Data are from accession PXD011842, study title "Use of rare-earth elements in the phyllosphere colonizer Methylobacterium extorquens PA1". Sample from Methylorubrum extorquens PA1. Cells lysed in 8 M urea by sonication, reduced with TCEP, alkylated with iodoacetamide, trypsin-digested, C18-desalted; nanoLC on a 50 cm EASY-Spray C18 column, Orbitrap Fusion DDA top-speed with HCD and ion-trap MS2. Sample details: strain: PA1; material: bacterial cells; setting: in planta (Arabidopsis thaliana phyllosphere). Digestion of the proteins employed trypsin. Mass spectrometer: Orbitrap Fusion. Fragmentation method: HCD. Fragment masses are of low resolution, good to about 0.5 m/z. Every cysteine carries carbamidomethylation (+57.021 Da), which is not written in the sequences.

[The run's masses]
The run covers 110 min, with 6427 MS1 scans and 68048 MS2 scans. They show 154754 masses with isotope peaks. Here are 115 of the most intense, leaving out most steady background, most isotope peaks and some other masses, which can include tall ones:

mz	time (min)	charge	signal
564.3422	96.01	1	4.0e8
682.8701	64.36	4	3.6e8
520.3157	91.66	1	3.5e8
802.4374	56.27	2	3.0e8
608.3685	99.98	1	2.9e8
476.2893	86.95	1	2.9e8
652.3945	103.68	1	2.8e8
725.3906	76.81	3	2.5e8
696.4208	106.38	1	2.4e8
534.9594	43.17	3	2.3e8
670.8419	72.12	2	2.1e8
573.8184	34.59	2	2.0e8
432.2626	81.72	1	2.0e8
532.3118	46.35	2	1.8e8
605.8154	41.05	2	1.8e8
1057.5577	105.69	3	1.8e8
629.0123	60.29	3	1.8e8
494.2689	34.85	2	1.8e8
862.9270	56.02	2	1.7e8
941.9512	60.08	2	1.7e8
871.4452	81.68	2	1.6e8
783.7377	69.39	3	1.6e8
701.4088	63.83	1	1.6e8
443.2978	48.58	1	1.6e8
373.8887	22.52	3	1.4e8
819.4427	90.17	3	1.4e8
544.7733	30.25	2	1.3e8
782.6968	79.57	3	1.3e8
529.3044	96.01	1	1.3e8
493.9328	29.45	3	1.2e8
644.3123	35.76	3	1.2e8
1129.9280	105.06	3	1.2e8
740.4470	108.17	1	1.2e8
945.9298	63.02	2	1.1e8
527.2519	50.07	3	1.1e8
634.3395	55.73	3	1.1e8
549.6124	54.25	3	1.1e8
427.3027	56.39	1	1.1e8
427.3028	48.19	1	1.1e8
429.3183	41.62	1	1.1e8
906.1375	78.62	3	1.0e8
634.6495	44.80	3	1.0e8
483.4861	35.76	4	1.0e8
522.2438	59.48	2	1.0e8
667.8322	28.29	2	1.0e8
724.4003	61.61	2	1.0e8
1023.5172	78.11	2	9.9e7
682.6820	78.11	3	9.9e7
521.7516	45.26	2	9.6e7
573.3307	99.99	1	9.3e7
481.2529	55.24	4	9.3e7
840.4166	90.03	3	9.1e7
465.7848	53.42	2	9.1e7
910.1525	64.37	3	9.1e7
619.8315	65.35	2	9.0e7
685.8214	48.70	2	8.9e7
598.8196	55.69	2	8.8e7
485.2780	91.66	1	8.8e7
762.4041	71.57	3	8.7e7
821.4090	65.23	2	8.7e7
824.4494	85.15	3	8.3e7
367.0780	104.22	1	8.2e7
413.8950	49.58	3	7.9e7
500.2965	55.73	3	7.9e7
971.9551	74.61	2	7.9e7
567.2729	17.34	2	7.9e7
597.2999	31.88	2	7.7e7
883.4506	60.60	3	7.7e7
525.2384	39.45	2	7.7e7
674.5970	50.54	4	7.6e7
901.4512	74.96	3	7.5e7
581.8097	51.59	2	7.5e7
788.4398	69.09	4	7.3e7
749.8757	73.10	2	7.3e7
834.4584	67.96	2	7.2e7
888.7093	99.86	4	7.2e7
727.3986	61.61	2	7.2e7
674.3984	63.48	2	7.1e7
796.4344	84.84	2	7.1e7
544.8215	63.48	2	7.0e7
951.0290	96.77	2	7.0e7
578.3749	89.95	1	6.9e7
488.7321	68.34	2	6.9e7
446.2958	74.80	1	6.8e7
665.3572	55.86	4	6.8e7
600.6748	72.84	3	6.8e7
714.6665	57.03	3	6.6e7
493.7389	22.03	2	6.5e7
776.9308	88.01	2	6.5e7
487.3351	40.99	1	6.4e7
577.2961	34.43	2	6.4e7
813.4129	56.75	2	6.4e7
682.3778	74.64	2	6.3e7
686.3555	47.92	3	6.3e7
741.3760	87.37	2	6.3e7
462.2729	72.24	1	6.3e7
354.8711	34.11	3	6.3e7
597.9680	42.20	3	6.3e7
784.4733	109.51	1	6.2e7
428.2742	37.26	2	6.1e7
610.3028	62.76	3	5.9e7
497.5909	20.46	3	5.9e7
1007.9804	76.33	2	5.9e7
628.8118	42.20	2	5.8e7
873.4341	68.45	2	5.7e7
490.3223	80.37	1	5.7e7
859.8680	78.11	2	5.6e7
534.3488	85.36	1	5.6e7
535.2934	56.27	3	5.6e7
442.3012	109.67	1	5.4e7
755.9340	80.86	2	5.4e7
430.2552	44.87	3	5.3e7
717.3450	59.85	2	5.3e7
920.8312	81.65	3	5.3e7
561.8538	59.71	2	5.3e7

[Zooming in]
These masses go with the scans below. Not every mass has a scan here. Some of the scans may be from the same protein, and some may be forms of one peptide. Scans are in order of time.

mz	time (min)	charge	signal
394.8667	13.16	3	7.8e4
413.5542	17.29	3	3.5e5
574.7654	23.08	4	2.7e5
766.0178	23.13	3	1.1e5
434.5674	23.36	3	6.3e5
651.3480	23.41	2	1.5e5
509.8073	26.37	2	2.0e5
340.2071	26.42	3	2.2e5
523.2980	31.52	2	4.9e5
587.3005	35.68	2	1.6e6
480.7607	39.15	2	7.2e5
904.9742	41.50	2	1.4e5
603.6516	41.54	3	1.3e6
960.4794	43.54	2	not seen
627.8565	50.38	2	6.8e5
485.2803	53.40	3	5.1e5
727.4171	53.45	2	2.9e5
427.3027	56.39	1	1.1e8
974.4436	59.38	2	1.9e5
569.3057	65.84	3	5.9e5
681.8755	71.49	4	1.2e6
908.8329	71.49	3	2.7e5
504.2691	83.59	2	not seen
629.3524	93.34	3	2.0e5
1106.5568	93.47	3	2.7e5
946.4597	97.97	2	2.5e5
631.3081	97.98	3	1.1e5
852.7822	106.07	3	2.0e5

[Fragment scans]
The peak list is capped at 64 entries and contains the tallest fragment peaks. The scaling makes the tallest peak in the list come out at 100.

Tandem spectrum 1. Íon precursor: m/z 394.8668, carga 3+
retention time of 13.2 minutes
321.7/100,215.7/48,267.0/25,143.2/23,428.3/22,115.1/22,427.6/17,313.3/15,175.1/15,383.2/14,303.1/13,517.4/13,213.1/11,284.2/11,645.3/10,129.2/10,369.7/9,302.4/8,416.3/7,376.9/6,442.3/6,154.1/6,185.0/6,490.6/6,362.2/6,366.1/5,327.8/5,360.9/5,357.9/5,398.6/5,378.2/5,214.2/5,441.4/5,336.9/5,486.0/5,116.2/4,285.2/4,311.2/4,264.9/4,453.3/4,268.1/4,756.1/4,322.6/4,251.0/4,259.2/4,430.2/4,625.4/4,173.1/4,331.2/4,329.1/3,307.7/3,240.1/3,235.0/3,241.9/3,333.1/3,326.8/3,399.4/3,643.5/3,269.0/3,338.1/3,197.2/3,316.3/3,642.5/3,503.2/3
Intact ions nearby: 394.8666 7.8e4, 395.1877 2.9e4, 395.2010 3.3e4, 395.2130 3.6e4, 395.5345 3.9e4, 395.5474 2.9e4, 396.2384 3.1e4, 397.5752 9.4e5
Sequences that fit:
1. AAADPDPDVRR (confidence 99%)
Source protein: HEAT repeat domain-containing protein (KEC54_18445, A0AAX3WAI2, Methylorubrum extorquens)
Assignments: a2 (115.1), b2 (143.2), y1 (175.1), y3²⁺ (215.7), y5²⁺ (321.7), b4 (329.1), y2 (331.2), y7²⁺ (427.6), y3 (430.2), y5 (642.5)

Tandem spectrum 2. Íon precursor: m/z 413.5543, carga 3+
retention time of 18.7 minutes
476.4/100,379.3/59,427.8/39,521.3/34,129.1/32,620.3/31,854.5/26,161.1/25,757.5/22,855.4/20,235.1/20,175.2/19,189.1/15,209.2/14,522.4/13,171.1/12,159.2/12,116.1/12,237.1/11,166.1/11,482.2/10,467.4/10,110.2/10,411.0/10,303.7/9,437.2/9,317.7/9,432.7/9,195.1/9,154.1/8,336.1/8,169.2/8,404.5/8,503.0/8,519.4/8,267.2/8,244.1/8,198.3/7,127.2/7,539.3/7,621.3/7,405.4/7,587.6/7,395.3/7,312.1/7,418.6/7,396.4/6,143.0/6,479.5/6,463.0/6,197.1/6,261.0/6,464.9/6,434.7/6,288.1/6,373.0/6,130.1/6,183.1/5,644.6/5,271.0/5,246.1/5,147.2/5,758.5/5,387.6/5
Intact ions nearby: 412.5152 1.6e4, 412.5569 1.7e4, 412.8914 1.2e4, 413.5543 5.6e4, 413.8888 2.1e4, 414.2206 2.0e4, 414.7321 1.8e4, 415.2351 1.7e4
Sequences that fit:
1. TSVPPHVSTGTR (confidence 99%)
Source protein: Elongation factor P (efp, B7KT38, Methylorubrum extorquens)
Assignments: Imm-H (110.2), a2 (161.1), b2-H2O (171.1), y1 (175.2), b2 (189.1), y7²⁺ (379.3), y8²⁺ (427.8), y9-H2O²⁺ (467.4), y9²⁺ (476.4), b5 or b10²⁺ (482.2), y5 (521.3), y5+i (522.4), y6 (620.3), y6+i (621.3), y7 (757.5), y7+i (758.5), y8 (854.5)

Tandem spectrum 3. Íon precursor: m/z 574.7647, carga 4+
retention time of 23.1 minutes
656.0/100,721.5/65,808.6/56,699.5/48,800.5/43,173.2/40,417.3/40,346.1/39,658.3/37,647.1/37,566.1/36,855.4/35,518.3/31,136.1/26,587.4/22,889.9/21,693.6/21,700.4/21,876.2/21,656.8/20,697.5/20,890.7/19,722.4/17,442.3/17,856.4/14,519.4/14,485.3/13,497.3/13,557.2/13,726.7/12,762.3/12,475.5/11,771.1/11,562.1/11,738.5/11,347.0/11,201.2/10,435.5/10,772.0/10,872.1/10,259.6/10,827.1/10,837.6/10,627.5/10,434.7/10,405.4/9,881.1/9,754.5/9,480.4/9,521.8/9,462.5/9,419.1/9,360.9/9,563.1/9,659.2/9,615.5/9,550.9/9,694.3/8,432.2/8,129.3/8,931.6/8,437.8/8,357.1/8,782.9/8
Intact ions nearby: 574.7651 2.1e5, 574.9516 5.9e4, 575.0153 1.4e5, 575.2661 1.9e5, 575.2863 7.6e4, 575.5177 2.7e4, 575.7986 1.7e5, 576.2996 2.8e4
Sequences that fit:
1. TVRQPDGTMGERDDGYTAGNR (confidence 99%)
Source protein: SIMPL domain-containing protein (KEC54_01315, A0AAX3WFN9, Methylorubrum extorquens)
Assignments: Imm-Y (136.1), a2 (173.2), b2 (201.2), y3 (346.1), b3 (357.1), y4 (417.3), b4 (485.3), y5 (518.3), y5+i (519.4), y11²⁺ or b17³⁺ (627.5), y12²⁺ (656.0), b6 (697.5), y19³⁺ (699.5), y13²⁺ (721.5), y7 (738.5), b7 (754.5), y15²⁺ (800.5), b15²⁺ (808.6), b8 (855.4), b8+i (856.4), b16²⁺ (889.9), b17-H2O²⁺ (931.6)

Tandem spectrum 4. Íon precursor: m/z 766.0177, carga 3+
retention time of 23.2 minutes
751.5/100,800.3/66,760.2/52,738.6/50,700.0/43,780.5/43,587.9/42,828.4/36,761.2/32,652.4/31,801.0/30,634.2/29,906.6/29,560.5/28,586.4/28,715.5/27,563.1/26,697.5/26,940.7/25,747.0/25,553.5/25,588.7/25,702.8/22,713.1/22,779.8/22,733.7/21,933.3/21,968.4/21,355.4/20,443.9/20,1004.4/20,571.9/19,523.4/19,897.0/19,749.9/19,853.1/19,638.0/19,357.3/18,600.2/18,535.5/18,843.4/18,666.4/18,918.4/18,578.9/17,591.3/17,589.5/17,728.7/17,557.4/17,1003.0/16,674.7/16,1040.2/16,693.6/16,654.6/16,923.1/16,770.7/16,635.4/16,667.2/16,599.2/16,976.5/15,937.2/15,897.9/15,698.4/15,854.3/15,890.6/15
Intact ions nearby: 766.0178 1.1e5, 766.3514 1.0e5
Same neutral mass as scan 3, at another charge and at about the same time. The peaks in common include that scan's b3, b6, y7 and y15²⁺.
Sequences that fit:
1. TVRQPDGTMGERDDGYTAGNR (confidence 90%)
Source protein: SIMPL domain-containing protein (KEC54_01315, A0AAX3WFN9, Methylorubrum extorquens)
Assignments: b3 (357.3), y10²⁺ (563.1), b6 (697.5), b6+i (698.4), y7 (738.6), precursor-H2O³⁺ (760.2), b14²⁺ (779.8), y15²⁺ (800.3), y17²⁺ (906.6), b17²⁺ (940.7), y9 (968.4), b19²⁺ (1004.4)

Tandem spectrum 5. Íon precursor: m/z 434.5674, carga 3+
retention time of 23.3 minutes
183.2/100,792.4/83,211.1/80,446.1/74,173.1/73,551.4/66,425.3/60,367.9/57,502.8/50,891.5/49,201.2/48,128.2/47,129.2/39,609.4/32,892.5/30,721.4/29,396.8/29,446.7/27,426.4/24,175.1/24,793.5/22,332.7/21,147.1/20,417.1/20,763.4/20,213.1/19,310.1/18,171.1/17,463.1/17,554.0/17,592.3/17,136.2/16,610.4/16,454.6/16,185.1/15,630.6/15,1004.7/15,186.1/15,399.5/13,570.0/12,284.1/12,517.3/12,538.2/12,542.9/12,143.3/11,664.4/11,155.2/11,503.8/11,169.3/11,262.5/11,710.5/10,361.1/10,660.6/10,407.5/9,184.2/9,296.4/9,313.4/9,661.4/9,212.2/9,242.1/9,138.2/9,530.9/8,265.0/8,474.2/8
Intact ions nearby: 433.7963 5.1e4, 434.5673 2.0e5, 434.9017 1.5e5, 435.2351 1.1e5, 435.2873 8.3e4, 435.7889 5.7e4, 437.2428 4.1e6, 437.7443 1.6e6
Sequences that fit:
1. VTPLVAEECRK (confidence 99%)
Source protein: Probable acid stress chaperone HdeA (hdeA, A0AAX3WDN8, Methylorubrum extorquens)
Assignments: y1 (147.1), a2 (173.1), b2 (201.2), y5²⁺ (361.1), y9³⁺ (367.9), y6²⁺ (396.8), y7²⁺ (446.1), y8²⁺ (502.8), y9²⁺ (551.4), y4 (592.3), b7 (710.5), y5 (721.4), y6 (792.4), y6+i (793.5), y7 (891.5), y7+i (892.5), y8 (1004.7)

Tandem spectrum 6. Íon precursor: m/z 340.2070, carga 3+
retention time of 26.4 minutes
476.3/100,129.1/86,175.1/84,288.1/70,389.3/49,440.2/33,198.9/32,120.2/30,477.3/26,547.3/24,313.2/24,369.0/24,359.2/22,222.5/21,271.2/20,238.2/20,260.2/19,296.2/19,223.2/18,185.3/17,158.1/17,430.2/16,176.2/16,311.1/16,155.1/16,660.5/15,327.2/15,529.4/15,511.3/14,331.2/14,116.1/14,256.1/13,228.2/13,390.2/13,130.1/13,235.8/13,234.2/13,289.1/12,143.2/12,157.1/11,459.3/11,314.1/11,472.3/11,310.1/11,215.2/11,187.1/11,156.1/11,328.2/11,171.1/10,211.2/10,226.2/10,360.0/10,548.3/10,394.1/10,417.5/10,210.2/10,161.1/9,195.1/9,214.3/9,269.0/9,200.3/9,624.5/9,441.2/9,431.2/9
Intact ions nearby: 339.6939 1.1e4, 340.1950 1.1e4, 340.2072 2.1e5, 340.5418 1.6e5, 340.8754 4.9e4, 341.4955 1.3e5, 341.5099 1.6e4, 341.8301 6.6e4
Sequences that fit:
1. MKVIASTLR (confidence 99%)
Source protein: Elongation factor P (efp, B7KT38, Methylorubrum extorquens)
Assignments: y1-H2O (157.1), y1-NH3 (158.1), y1 (175.1), b2 (260.2), y2-NH3 (271.2), y2 (288.1), a3 or y6²⁺ (331.2), b3 (359.2), y3 (389.3), y3+i (390.2), b4 (472.3), y4 (476.3), y4+i (477.3), y5 (547.3), y5+i (548.3), y6 (660.5)

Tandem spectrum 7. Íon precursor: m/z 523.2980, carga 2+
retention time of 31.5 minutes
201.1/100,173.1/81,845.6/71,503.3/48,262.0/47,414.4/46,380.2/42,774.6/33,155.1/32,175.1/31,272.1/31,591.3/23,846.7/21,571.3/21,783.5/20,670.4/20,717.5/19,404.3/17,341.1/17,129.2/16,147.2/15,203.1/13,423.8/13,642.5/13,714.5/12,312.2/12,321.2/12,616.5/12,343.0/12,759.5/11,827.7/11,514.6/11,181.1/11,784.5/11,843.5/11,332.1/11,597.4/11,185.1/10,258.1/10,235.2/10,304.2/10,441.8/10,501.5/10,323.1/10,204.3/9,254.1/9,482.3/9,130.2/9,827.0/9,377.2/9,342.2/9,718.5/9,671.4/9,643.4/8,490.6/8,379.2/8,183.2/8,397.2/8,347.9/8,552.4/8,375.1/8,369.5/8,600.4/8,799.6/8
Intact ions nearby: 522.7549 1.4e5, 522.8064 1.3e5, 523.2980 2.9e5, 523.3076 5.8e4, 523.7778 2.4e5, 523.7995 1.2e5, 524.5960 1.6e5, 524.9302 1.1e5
Sequences that fit:
1. AEAGTIVGTVK (confidence 99%)
Source protein: LPS-assembly lipoprotein (TK0001_4413, A0A2N9AUK3, Methylorubrum extorquens)
Assignments: y1 (147.2), a2 (173.1), b2-H2O (183.2), b2 (201.1), b3-H2O (254.1), b3 (272.1), y4 (404.3), y5 (503.3), precursor-H2O²⁺ (514.6), y6 (616.5), y7 (717.5), y7+i (718.5), y8 (774.6), y9 (845.6), y9+i (846.7)

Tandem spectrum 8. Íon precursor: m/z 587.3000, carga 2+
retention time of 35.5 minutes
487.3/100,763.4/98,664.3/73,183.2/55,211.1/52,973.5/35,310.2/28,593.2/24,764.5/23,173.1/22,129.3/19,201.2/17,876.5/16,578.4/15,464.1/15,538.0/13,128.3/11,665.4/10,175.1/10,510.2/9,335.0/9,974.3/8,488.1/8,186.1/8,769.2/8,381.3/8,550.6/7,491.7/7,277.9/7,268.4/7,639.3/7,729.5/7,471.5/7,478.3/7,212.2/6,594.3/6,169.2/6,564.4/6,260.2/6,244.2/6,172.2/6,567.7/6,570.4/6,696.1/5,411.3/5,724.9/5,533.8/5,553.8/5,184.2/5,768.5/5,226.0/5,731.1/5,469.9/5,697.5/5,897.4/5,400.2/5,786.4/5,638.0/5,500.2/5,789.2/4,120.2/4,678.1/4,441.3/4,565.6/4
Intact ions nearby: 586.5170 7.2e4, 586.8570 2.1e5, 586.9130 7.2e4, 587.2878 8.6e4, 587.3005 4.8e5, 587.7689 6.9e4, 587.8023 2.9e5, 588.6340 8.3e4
Relative to scan 5, this peptide measures about 128.09 Da lighter. Shared peaks include that scan's b2. Moved by the same mass: scan 5's y4 to 464.1 (y3 here), y5 to 593.2 (y4 here), y6 to 664.3 (y5 here), y7 to 763.4 (y6 here), y8 to 876.5 (y7 here).
Sequences that fit:
1. VTPLVAEECR (confidence 99%)
Source protein: Probable acid stress chaperone HdeA (hdeA, A0AAX3WDN8, Methylorubrum extorquens)
Assignments: a2 (173.1), y1 (175.1), b2-H2O (183.2), b2 (201.2), y2 (335.0), b4 (411.3), y3 (464.1), y8²⁺ (487.3), b5 (510.2), y9²⁺ (538.0), precursor-H2O²⁺ (578.4), y4 (593.2), y4+i (594.3), y5 (664.3), y5+i (665.4), y6 (763.4), y6+i (764.5), y7 (876.5), y8 (973.5)

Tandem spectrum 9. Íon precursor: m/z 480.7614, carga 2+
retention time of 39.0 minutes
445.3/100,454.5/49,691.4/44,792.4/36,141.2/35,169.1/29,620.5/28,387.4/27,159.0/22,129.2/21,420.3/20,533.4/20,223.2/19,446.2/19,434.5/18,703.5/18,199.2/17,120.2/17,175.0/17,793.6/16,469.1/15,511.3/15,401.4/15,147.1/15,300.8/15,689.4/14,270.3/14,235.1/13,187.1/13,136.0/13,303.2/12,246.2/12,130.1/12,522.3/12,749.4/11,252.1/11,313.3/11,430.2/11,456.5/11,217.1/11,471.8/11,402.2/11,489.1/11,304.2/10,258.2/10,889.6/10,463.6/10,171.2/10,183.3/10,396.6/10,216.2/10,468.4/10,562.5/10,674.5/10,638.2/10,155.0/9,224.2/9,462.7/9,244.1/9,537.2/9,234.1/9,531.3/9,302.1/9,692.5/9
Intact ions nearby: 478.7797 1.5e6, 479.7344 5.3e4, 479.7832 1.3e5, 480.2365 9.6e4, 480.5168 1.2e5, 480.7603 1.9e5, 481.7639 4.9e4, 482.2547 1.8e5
Sequences that fit:
1. APTASLWSK (confidence 99%)
Source protein: Probable acid stress chaperone HdeA (hdeA, A0AAX3WDN8, Methylorubrum extorquens)
Assignments: a2 (141.2), y1 (147.1), Imm-W (159.0), b2 (169.1), y2-H2O (216.2), y2 (234.1), b3-H2O (252.1), b3 (270.3), y3 (420.3), y8²⁺ (445.3), precursor-H2O²⁺ (471.8), y4 (533.4), y5 (620.5), y6 (691.4), y6+i (692.5), y7 (792.4), y7+i (793.6), y8 (889.6)

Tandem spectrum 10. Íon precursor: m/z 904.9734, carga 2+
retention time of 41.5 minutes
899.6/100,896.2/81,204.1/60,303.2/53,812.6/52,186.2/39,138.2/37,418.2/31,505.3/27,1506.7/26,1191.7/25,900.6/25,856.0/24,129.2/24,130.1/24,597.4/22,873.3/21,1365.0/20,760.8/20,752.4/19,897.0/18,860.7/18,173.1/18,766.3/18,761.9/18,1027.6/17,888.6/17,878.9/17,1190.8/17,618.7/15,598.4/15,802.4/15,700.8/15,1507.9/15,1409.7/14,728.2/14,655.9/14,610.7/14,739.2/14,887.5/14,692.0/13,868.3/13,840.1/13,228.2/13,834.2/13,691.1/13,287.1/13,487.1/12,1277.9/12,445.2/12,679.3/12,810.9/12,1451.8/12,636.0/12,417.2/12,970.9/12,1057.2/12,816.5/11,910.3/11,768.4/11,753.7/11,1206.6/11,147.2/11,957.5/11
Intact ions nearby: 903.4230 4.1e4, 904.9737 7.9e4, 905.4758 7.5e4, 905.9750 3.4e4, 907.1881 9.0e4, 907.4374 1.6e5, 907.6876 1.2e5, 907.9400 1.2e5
Sequences that fit:
1. GQTASSSYKPALLSN[Deamidated]GVK (confidence 99%)
Source protein: Elongation factor P (efp, B7KT38, Methylorubrum extorquens)
Assignments: y1-H2O (129.2), y1 (147.2), b2 (186.2), y2-H2O (228.2), b3 (287.1), y3 (303.2), a5 (417.2), y4 (418.2), b5 (445.2), y5 (505.3), y8 (802.4), y16²⁺ (812.6), precursor-H2O²⁺ (896.2), y9 (899.6), y9+i (900.6), y10 (1027.6), y11 (1190.8), b12 (1191.7), y12 (1277.9), y14 (1451.8), b15 (1506.7), b15+i (1507.9)

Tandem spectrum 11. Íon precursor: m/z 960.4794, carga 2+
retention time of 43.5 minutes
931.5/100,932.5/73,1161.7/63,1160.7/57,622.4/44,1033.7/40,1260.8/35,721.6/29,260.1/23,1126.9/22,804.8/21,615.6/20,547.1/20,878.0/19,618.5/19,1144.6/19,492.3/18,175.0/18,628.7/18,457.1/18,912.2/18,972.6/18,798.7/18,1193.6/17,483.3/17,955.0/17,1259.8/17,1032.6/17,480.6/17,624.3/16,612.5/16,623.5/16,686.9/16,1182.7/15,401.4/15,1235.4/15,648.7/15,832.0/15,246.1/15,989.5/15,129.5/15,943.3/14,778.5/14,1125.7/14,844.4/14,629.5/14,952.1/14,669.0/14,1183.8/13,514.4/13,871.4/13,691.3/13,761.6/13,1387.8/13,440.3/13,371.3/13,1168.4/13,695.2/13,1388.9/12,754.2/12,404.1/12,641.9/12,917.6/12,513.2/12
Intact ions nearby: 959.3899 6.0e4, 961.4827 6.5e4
Sequences that fit:
1. MQGSEQVQTPIVSSTTAR (confidence 99%)
Source protein: LPS-assembly lipoprotein (TK0001_4413, A0A2N9AUK3, Methylorubrum extorquens)
Assignments: y1 (175.0), y2 (246.1), b2 (260.1), b4 (404.1), y6 (622.4), y6+i (623.5), y7 (721.6), b8-NH3 (871.4), y9 (931.5), y9+i (932.5), b9 (989.5), y10 (1032.6), y11 (1160.7), b11-NH3 (1182.7), b11-NH3+i (1183.8), y12 (1259.8), y13 (1387.8), y13+i (1388.9)

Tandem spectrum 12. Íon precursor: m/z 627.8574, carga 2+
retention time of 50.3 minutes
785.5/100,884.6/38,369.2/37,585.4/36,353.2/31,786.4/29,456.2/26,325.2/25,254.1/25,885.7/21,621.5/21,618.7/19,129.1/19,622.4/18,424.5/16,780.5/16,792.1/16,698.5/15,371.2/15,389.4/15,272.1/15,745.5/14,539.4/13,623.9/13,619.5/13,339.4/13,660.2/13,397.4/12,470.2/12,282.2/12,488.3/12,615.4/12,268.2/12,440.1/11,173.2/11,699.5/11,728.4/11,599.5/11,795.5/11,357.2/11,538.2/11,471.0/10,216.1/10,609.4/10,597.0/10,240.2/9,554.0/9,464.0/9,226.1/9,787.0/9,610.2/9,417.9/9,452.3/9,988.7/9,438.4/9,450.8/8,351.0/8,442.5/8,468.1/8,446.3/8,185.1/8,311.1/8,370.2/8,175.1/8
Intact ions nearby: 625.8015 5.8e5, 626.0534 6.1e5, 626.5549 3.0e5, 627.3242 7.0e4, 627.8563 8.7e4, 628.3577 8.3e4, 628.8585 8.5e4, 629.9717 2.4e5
Sequences that fit:
1. LGTVVSIESPPR (confidence 99%)
Source protein: SIMPL domain-containing protein (KEC54_01315, A0AAX3WFN9, Methylorubrum extorquens)
Assignments: y1 (175.1), b3-H2O or y2-H2O (254.1), b3 or y2 (272.1), b4-H2O (353.2), y3 (369.2), y3+i (370.2), b4 (371.2), b5-H2O (452.3), y4 (456.2), b5 (470.2), b6-H2O (539.4), y5 (585.4), precursor-H2O²⁺ (618.7), y6 (698.5), y7 (785.5), y7+i (786.4), y8 (884.6), y8+i (885.7)

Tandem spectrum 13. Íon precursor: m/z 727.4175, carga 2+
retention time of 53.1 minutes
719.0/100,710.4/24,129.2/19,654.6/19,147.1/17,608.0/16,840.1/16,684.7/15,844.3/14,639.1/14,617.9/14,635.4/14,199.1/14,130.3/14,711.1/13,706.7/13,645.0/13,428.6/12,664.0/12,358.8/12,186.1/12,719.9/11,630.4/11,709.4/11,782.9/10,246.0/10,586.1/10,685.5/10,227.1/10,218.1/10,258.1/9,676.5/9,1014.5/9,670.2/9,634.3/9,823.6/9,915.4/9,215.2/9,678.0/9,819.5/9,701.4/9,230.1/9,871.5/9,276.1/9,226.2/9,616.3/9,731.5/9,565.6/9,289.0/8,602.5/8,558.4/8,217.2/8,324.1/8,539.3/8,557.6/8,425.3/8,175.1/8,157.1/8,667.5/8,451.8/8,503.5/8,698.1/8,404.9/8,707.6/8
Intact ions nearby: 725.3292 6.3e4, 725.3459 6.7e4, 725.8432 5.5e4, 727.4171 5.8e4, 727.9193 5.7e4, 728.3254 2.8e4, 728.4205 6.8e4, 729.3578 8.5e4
Sequences that fit:
1. KPDVVAIDIAGVEK (confidence 99%)
Source protein: Probable acid stress chaperone HdeA (hdeA, A0AAX3WDN8, Methylorubrum extorquens)
Assignments: y1-H2O (129.2), y1 (147.1), b2 (226.2), y2-H2O (258.1), y2 (276.1), b3-NH3 (324.1), b5 (539.3), y11²⁺ (557.6), y6 (616.3), y7 (731.5), y8 (844.3), y9 (915.4), y10 (1014.5)

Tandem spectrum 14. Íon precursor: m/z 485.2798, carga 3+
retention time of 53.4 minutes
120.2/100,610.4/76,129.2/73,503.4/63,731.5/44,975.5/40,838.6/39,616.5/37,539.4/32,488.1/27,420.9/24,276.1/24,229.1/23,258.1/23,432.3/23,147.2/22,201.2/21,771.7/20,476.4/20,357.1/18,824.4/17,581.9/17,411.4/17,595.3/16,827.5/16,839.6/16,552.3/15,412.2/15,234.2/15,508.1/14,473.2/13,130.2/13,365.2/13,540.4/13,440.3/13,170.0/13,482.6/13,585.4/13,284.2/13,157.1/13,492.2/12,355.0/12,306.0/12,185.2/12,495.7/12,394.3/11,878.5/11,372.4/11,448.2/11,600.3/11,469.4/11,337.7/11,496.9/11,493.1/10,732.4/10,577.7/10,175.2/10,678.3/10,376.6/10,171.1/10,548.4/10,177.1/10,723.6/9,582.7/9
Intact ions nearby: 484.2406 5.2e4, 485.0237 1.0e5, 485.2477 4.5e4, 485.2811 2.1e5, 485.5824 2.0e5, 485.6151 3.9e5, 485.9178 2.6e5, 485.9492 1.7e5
Same neutral mass as scan 13, at another charge and at about the same time. The peaks in common include scan 13's b5, y1, y2, y6 and y7.
Sequences that fit:
1. KPDVVAIDIAGVEK (confidence 99%)
Source protein: Probable acid stress chaperone HdeA (hdeA, A0AAX3WDN8, Methylorubrum extorquens)
Assignments: y1-H2O (129.2), y1 (147.2), y2 (276.1), b6²⁺ (306.0), y4 (432.3), b4 (440.3), b9²⁺ (476.4), y5 (503.4), y10²⁺ (508.1), b5 (539.4), b6 (610.4), y6 (616.5), b7 (723.6), y7 (731.5), y7+i (732.4), y8-NH3 (827.5), b8 (838.6), b8+i (839.6)

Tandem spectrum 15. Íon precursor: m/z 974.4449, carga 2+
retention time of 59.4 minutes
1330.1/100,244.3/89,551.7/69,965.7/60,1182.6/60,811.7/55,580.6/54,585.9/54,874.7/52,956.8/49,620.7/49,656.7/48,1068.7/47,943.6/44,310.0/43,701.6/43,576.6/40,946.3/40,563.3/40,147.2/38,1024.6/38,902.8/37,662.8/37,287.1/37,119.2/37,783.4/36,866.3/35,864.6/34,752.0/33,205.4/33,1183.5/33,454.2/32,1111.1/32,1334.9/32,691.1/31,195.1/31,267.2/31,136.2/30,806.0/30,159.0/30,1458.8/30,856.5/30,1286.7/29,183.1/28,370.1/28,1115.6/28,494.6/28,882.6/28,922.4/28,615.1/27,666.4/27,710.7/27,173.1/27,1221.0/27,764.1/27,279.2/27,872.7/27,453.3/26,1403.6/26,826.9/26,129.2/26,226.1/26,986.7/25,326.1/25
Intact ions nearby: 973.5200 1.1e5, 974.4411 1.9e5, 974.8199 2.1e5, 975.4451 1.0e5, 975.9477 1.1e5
Sequences that fit:
1. VTCEEFNGFEDTFKPK (confidence 99%)
Source protein: Probable acid stress chaperone HdeA (hdeA, A0AAX3WDN8, Methylorubrum extorquens)
Assignments: y1-H2O (129.2), y1 (147.2), a2 (173.1), b2-H2O (183.1), y2-H2O (226.1), y2 (244.3), y5 (620.7), y7 (864.6), y14²⁺ (874.7), precursor-H2O²⁺ (965.7), y9 (1068.7), y10 (1182.6), y10+i (1183.5), y12 (1458.8)

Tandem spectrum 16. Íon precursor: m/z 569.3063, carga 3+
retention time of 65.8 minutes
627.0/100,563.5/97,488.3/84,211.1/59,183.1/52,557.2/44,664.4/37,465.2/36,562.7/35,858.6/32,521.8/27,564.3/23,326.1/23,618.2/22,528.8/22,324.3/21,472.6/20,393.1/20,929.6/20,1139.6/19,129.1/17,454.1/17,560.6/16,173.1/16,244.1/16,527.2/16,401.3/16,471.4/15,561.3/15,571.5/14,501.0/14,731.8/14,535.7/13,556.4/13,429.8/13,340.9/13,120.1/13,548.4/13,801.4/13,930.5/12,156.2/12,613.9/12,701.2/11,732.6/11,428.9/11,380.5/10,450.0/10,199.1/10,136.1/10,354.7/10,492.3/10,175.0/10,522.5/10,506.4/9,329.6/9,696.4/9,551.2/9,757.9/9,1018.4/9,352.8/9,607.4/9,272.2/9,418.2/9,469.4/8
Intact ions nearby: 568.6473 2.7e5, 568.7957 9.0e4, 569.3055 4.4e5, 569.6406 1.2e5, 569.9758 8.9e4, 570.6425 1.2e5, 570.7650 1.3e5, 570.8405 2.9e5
Sequences that fit:
1. AGDPLLPLAGHGDAFVR (confidence 99%)
Source protein: HEAT repeat domain-containing protein (KEC54_18445, A0AAX3WAI2, Methylorubrum extorquens)
Assignments: Imm-F (120.1), b2 (129.1), y1 (175.0), y3²⁺ (211.1), b3 (244.1), y7²⁺ (401.3), y8²⁺ (429.8), y9²⁺ (465.2), y14³⁺ (488.3), y4 (492.3), y10²⁺ or b11²⁺ (521.8), precursor-H2O³⁺ (563.5), y5 (607.4), y12²⁺ (627.0), y6 or b7 (664.4), y7 (801.4), y8 (858.6), y9 (929.6), y9+i (930.5), y11 (1139.6)

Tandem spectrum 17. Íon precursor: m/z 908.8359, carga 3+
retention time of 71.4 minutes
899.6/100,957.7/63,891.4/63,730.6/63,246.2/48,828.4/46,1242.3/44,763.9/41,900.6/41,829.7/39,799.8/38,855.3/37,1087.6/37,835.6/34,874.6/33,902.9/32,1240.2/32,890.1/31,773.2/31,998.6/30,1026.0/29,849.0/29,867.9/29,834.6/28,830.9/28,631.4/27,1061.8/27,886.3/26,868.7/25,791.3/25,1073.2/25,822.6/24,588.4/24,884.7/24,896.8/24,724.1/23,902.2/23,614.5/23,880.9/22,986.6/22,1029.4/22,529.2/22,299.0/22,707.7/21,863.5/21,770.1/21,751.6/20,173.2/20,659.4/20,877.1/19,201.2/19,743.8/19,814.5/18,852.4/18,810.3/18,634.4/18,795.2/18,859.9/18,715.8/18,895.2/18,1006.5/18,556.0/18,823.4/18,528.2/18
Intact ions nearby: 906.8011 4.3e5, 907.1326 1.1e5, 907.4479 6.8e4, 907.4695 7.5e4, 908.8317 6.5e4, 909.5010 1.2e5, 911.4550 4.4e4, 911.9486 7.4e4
Sequences that fit:
1. IQGISFGLRDPAAAEAAVQVAAVKDAR (confidence 99%)
Source protein: SIMPL domain-containing protein (KEC54_01315, A0AAX3WFN9, Methylorubrum extorquens)
Assignments: y2 (246.2), y10²⁺ (529.2), y5 (588.4), y6 (659.4), y7 (730.6), b15²⁺ (763.9), b16²⁺ (799.8), y18²⁺ (877.1), b18²⁺ (884.7), precursor-H2O³⁺ (902.9), y9 (957.7), b10 (1087.6), b25²⁺ (1240.2), y25²⁺ (1242.3)

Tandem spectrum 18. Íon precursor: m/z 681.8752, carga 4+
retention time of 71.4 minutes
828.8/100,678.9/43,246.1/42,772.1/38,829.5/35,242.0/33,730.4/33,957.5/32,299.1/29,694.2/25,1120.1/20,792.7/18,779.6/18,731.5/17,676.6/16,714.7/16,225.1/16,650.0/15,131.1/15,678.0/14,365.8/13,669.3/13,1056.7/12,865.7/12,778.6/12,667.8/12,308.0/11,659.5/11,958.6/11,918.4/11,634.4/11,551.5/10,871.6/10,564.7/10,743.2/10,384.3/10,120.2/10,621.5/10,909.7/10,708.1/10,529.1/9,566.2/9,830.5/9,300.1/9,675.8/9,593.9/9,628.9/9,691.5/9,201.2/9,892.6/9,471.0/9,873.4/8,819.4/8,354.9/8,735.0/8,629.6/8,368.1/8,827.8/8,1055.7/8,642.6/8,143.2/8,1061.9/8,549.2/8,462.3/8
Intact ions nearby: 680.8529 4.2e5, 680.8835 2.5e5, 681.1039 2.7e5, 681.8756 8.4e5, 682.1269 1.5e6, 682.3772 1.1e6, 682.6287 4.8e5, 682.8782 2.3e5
Same neutral mass as scan 17, in a different charge state and at about the same time. The peaks in common include that scan's y2, y6, y7 and y9.
Sequences that fit:
1. IQGISFGLRDPAAAEAAVQVAAVKDAR (confidence 99%)
Source protein: SIMPL domain-containing protein (KEC54_01315, A0AAX3WFN9, Methylorubrum extorquens)
Assignments: Imm-F (120.2), b2-NH3 (225.1), b2 (242.0), y2 (246.1), b3 (299.1), y7²⁺ (365.8), y6 (659.5), y7 (730.4), y7+i (731.5), y23³⁺ (772.1), y17²⁺ (819.4), y25³⁺ (828.8), y9 (957.5), y9+i (958.6), y10 (1056.7)

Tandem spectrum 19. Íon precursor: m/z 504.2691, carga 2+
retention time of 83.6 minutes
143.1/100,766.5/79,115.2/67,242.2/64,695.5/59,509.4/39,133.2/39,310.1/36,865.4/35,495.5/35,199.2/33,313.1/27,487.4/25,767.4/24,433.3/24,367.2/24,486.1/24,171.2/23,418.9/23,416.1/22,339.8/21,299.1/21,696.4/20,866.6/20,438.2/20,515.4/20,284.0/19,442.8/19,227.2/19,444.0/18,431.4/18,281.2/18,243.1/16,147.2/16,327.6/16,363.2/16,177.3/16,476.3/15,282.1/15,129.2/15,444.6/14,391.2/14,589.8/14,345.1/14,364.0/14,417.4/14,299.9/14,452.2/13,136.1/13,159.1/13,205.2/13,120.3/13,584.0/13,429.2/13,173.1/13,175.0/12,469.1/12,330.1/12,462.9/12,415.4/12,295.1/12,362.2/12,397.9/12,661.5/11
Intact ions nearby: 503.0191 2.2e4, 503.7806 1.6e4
Sequences that fit:
1. [Carbamyl]-VVAWAAGYK (confidence 85%)
Source protein: Probable acid stress chaperone HdeA (hdeA, A0AAX3WDN8, Methylorubrum extorquens)
Assignments: a1 (115.2), y1-H2O (129.2), Imm-Y (136.1), b1 (143.1), y1 (147.2), Imm-W (159.1), b2 (242.2), b3-H2O (295.1), y2 (310.1), b3 (313.1), y3 (367.2), y8²⁺ (433.3), y4 (438.2), precursor-H2O²⁺ (495.5), y5 (509.4), y6 (695.5), y6+i (696.4), y7 (766.5), y7+i (767.4), y8 (865.4), y8+i (866.6)

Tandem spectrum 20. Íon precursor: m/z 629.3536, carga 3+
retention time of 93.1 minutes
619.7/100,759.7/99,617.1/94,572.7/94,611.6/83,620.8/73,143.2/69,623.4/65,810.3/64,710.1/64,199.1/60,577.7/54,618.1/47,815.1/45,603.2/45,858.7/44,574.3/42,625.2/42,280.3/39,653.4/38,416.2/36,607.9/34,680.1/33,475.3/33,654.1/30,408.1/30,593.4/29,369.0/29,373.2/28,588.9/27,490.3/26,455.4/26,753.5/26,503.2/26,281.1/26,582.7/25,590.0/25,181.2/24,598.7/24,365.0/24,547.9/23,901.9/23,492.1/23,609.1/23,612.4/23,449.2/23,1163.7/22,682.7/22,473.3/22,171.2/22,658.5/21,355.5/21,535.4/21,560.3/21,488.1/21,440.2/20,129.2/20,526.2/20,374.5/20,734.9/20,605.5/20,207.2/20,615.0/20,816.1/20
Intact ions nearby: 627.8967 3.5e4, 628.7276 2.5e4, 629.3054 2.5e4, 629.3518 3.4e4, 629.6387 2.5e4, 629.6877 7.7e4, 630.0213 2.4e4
Sequences that fit:
1. AVPTVLAALSEEMASLRK (confidence 99%)
Source protein: HEAT repeat domain-containing protein (KEC54_18445, A0AAX3WAI2, Methylorubrum extorquens)
Assignments: a2 (143.2), b2 (171.2), b4 (369.0), y3 (416.2), y4 (503.2), y9²⁺ (526.2), y16³⁺ (572.7), y5 (574.3), y10²⁺ or b12-H2O²⁺ (582.7), precursor-H2O³⁺ (623.4), y12²⁺ (653.4), y13²⁺ (710.1), y14²⁺ (759.7), y15²⁺ (810.3), y16²⁺ (858.7), y10 (1163.7)

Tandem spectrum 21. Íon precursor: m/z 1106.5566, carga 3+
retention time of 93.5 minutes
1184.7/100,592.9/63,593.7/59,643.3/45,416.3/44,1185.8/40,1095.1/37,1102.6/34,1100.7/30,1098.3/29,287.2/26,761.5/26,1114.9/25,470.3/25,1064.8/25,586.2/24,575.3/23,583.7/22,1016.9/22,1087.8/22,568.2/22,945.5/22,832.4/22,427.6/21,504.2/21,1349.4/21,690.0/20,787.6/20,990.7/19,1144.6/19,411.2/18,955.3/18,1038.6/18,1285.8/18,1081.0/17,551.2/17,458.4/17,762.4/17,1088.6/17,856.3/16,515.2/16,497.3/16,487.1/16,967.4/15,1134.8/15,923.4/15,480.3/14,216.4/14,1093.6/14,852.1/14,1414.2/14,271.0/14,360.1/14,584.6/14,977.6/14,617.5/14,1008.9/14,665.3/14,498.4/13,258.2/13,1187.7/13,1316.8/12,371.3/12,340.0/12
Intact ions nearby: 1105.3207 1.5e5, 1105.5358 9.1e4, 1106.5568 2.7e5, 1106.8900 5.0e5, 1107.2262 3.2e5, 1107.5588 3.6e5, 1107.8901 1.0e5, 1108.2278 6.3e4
Sequences that fit:
1. ASQEVAPEFASVEIGVETGGATPAAALDAASQAAK with an M+3 precursor (confidence 90%)
Source protein: SIMPL domain-containing protein (KEC54_01315, A0AAX3WFN9, Methylorubrum extorquens)
Assignments: b3 (287.2), b4 (416.3), b5-H2O (497.3), y5 (504.2), b5 (515.2), y6 (575.3), b6 (586.2), y13²⁺ (592.9), y14²⁺ (643.3), b7-H2O (665.3), y8 (761.5), b18²⁺ (923.4), y10 (945.5), y12 (1087.8), y12+i (1088.6), b23²⁺ (1114.9), y13 (1184.7), y14 (1285.8), y28²⁺ (1316.8)

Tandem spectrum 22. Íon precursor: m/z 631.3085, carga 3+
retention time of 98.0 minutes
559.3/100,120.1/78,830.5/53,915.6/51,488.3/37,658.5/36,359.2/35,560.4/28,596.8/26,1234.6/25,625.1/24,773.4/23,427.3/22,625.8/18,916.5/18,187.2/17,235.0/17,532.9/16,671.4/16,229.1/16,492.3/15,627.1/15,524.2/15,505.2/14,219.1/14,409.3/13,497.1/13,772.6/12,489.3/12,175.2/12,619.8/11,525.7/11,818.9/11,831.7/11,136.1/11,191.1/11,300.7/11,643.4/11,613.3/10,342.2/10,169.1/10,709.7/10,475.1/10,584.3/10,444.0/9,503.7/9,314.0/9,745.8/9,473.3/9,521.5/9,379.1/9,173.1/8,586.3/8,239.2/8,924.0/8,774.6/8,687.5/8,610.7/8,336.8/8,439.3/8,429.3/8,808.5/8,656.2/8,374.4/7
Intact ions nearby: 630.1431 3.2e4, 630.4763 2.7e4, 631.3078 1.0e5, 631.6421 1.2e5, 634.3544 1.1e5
Sequences that fit:
1. PITDPFEDFGDVAEIAR (confidence 99%)
Source protein: HEAT repeat domain-containing protein (KEC54_18445, A0AAX3WAI2, Methylorubrum extorquens)
Assignments: Imm-F (120.1), y1 (175.2), y3 (359.2), b4-H2O (409.3), b4 (427.3), y4 (488.3), b5 (524.2), y5 (559.3), a6 (643.4), y6 (658.5), b6 (671.4), y7 (773.4), y7+i (774.6), y8 (830.5), y8+i (831.7), b8 (915.6), b8+i (916.5), b11 (1234.6)

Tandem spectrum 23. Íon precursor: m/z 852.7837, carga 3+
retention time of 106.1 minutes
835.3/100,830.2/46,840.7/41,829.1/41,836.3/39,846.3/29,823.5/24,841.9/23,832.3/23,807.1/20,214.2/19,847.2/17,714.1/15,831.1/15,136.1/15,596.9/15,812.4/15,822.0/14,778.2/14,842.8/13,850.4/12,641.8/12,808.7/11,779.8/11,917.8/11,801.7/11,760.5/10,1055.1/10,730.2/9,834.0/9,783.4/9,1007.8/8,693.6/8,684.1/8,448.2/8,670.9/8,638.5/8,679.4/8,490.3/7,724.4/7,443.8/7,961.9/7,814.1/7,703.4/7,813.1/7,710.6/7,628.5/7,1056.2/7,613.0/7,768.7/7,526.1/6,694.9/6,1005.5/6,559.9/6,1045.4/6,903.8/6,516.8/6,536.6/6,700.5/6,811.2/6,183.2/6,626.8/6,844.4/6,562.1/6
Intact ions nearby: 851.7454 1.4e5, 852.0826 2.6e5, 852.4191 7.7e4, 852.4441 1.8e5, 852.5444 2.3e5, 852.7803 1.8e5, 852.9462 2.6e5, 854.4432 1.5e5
Sequences that fit: no reliable match

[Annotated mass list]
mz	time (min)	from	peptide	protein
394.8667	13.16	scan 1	AAADPDPDVRR	HEAT repeat domain-containing protein (A0AAX3WAI2)
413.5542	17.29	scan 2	TSVPPHVSTGTR	efp
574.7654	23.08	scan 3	TVRQPDGTMGERDDGYTAGNR	SIMPL domain-containing protein (A0AAX3WFN9)
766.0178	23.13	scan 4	TVRQPDGTMGERDDGYTAGNR	SIMPL domain-containing protein (A0AAX3WFN9)
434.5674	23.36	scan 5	VTPLVAEECRK	hdeA
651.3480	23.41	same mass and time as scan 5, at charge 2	VTPLVAEECRK	hdeA
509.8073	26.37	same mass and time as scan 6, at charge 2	MKVIASTLR	efp
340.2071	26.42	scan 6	MKVIASTLR	efp
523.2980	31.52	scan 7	AEAGTIVGTVK	LPS-assembly lipoprotein (A0A2N9AUK3)
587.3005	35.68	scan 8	VTPLVAEECR	hdeA
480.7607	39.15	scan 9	APTASLWSK	hdeA
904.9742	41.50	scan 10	GQTASSSYKPALLSN[Deamidated]GVK	efp
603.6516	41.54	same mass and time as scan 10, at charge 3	GQTASSSYKPALLSN[Deamidated]GVK	efp
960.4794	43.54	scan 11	MQGSEQVQTPIVSSTTAR	LPS-assembly lipoprotein (A0A2N9AUK3)
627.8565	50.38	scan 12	LGTVVSIESPPR	SIMPL domain-containing protein (A0AAX3WFN9)
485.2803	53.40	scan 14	KPDVVAIDIAGVEK	hdeA
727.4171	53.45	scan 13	KPDVVAIDIAGVEK	hdeA
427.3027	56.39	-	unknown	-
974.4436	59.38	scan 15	VTCEEFNGFEDTFKPK	hdeA
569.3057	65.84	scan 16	AGDPLLPLAGHGDAFVR	HEAT repeat domain-containing protein (A0AAX3WAI2)
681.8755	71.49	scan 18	IQGISFGLRDPAAAEAAVQVAAVKDAR	SIMPL domain-containing protein (A0AAX3WFN9)
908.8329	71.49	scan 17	IQGISFGLRDPAAAEAAVQVAAVKDAR	SIMPL domain-containing protein (A0AAX3WFN9)
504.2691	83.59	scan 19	[Carbamyl]-VVAWAAGYK	hdeA
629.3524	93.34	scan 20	AVPTVLAALSEEMASLRK	HEAT repeat domain-containing protein (A0AAX3WAI2)
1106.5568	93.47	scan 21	ASQEVAPEFASVEIGVETGGATPAAALDAASQAAK with an M+3 precursor	SIMPL domain-containing protein (A0AAX3WFN9)
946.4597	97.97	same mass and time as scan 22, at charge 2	PITDPFEDFGDVAEIAR	HEAT repeat domain-containing protein (A0AAX3WAI2)
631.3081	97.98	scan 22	PITDPFEDFGDVAEIAR	HEAT repeat domain-containing protein (A0AAX3WAI2)
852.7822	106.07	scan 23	unknown	-

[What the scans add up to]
- Scans 1, 16, 20 and 22: 4 peptides of HEAT repeat domain-containing protein (KEC54_18445, A0AAX3WAI2, Methylorubrum extorquens). These scans cover residues 2-18, 50-60, 105-121 and 264-281 of its 323 residues.
- Scans 2, 6 and 10: 3 peptides of Elongation factor P (efp, B7KT38, Methylorubrum extorquens). These scans cover residues 1-9 and 143-172 of its 188 residues.
- Scans 3, 4, 12, 17, 18 and 21: 4 peptides of SIMPL domain-containing protein (KEC54_01315, A0AAX3WFN9, Methylorubrum extorquens). These scans cover residues 35-69, 98-118, 144-170 and 184-195 of its 240 residues.
- Scans 5, 8, 9, 13, 14, 15 and 19: 6 peptides of Probable acid stress chaperone HdeA (hdeA, A0AAX3WDN8, Methylorubrum extorquens). These scans cover residues 48-72 and 77-110 of its 119 residues.
- Scans 7 and 11: 2 peptides of LPS-assembly lipoprotein (TK0001_4413, A0A2N9AUK3, Methylorubrum extorquens). These scans cover residues 95-123 of its 188 residues.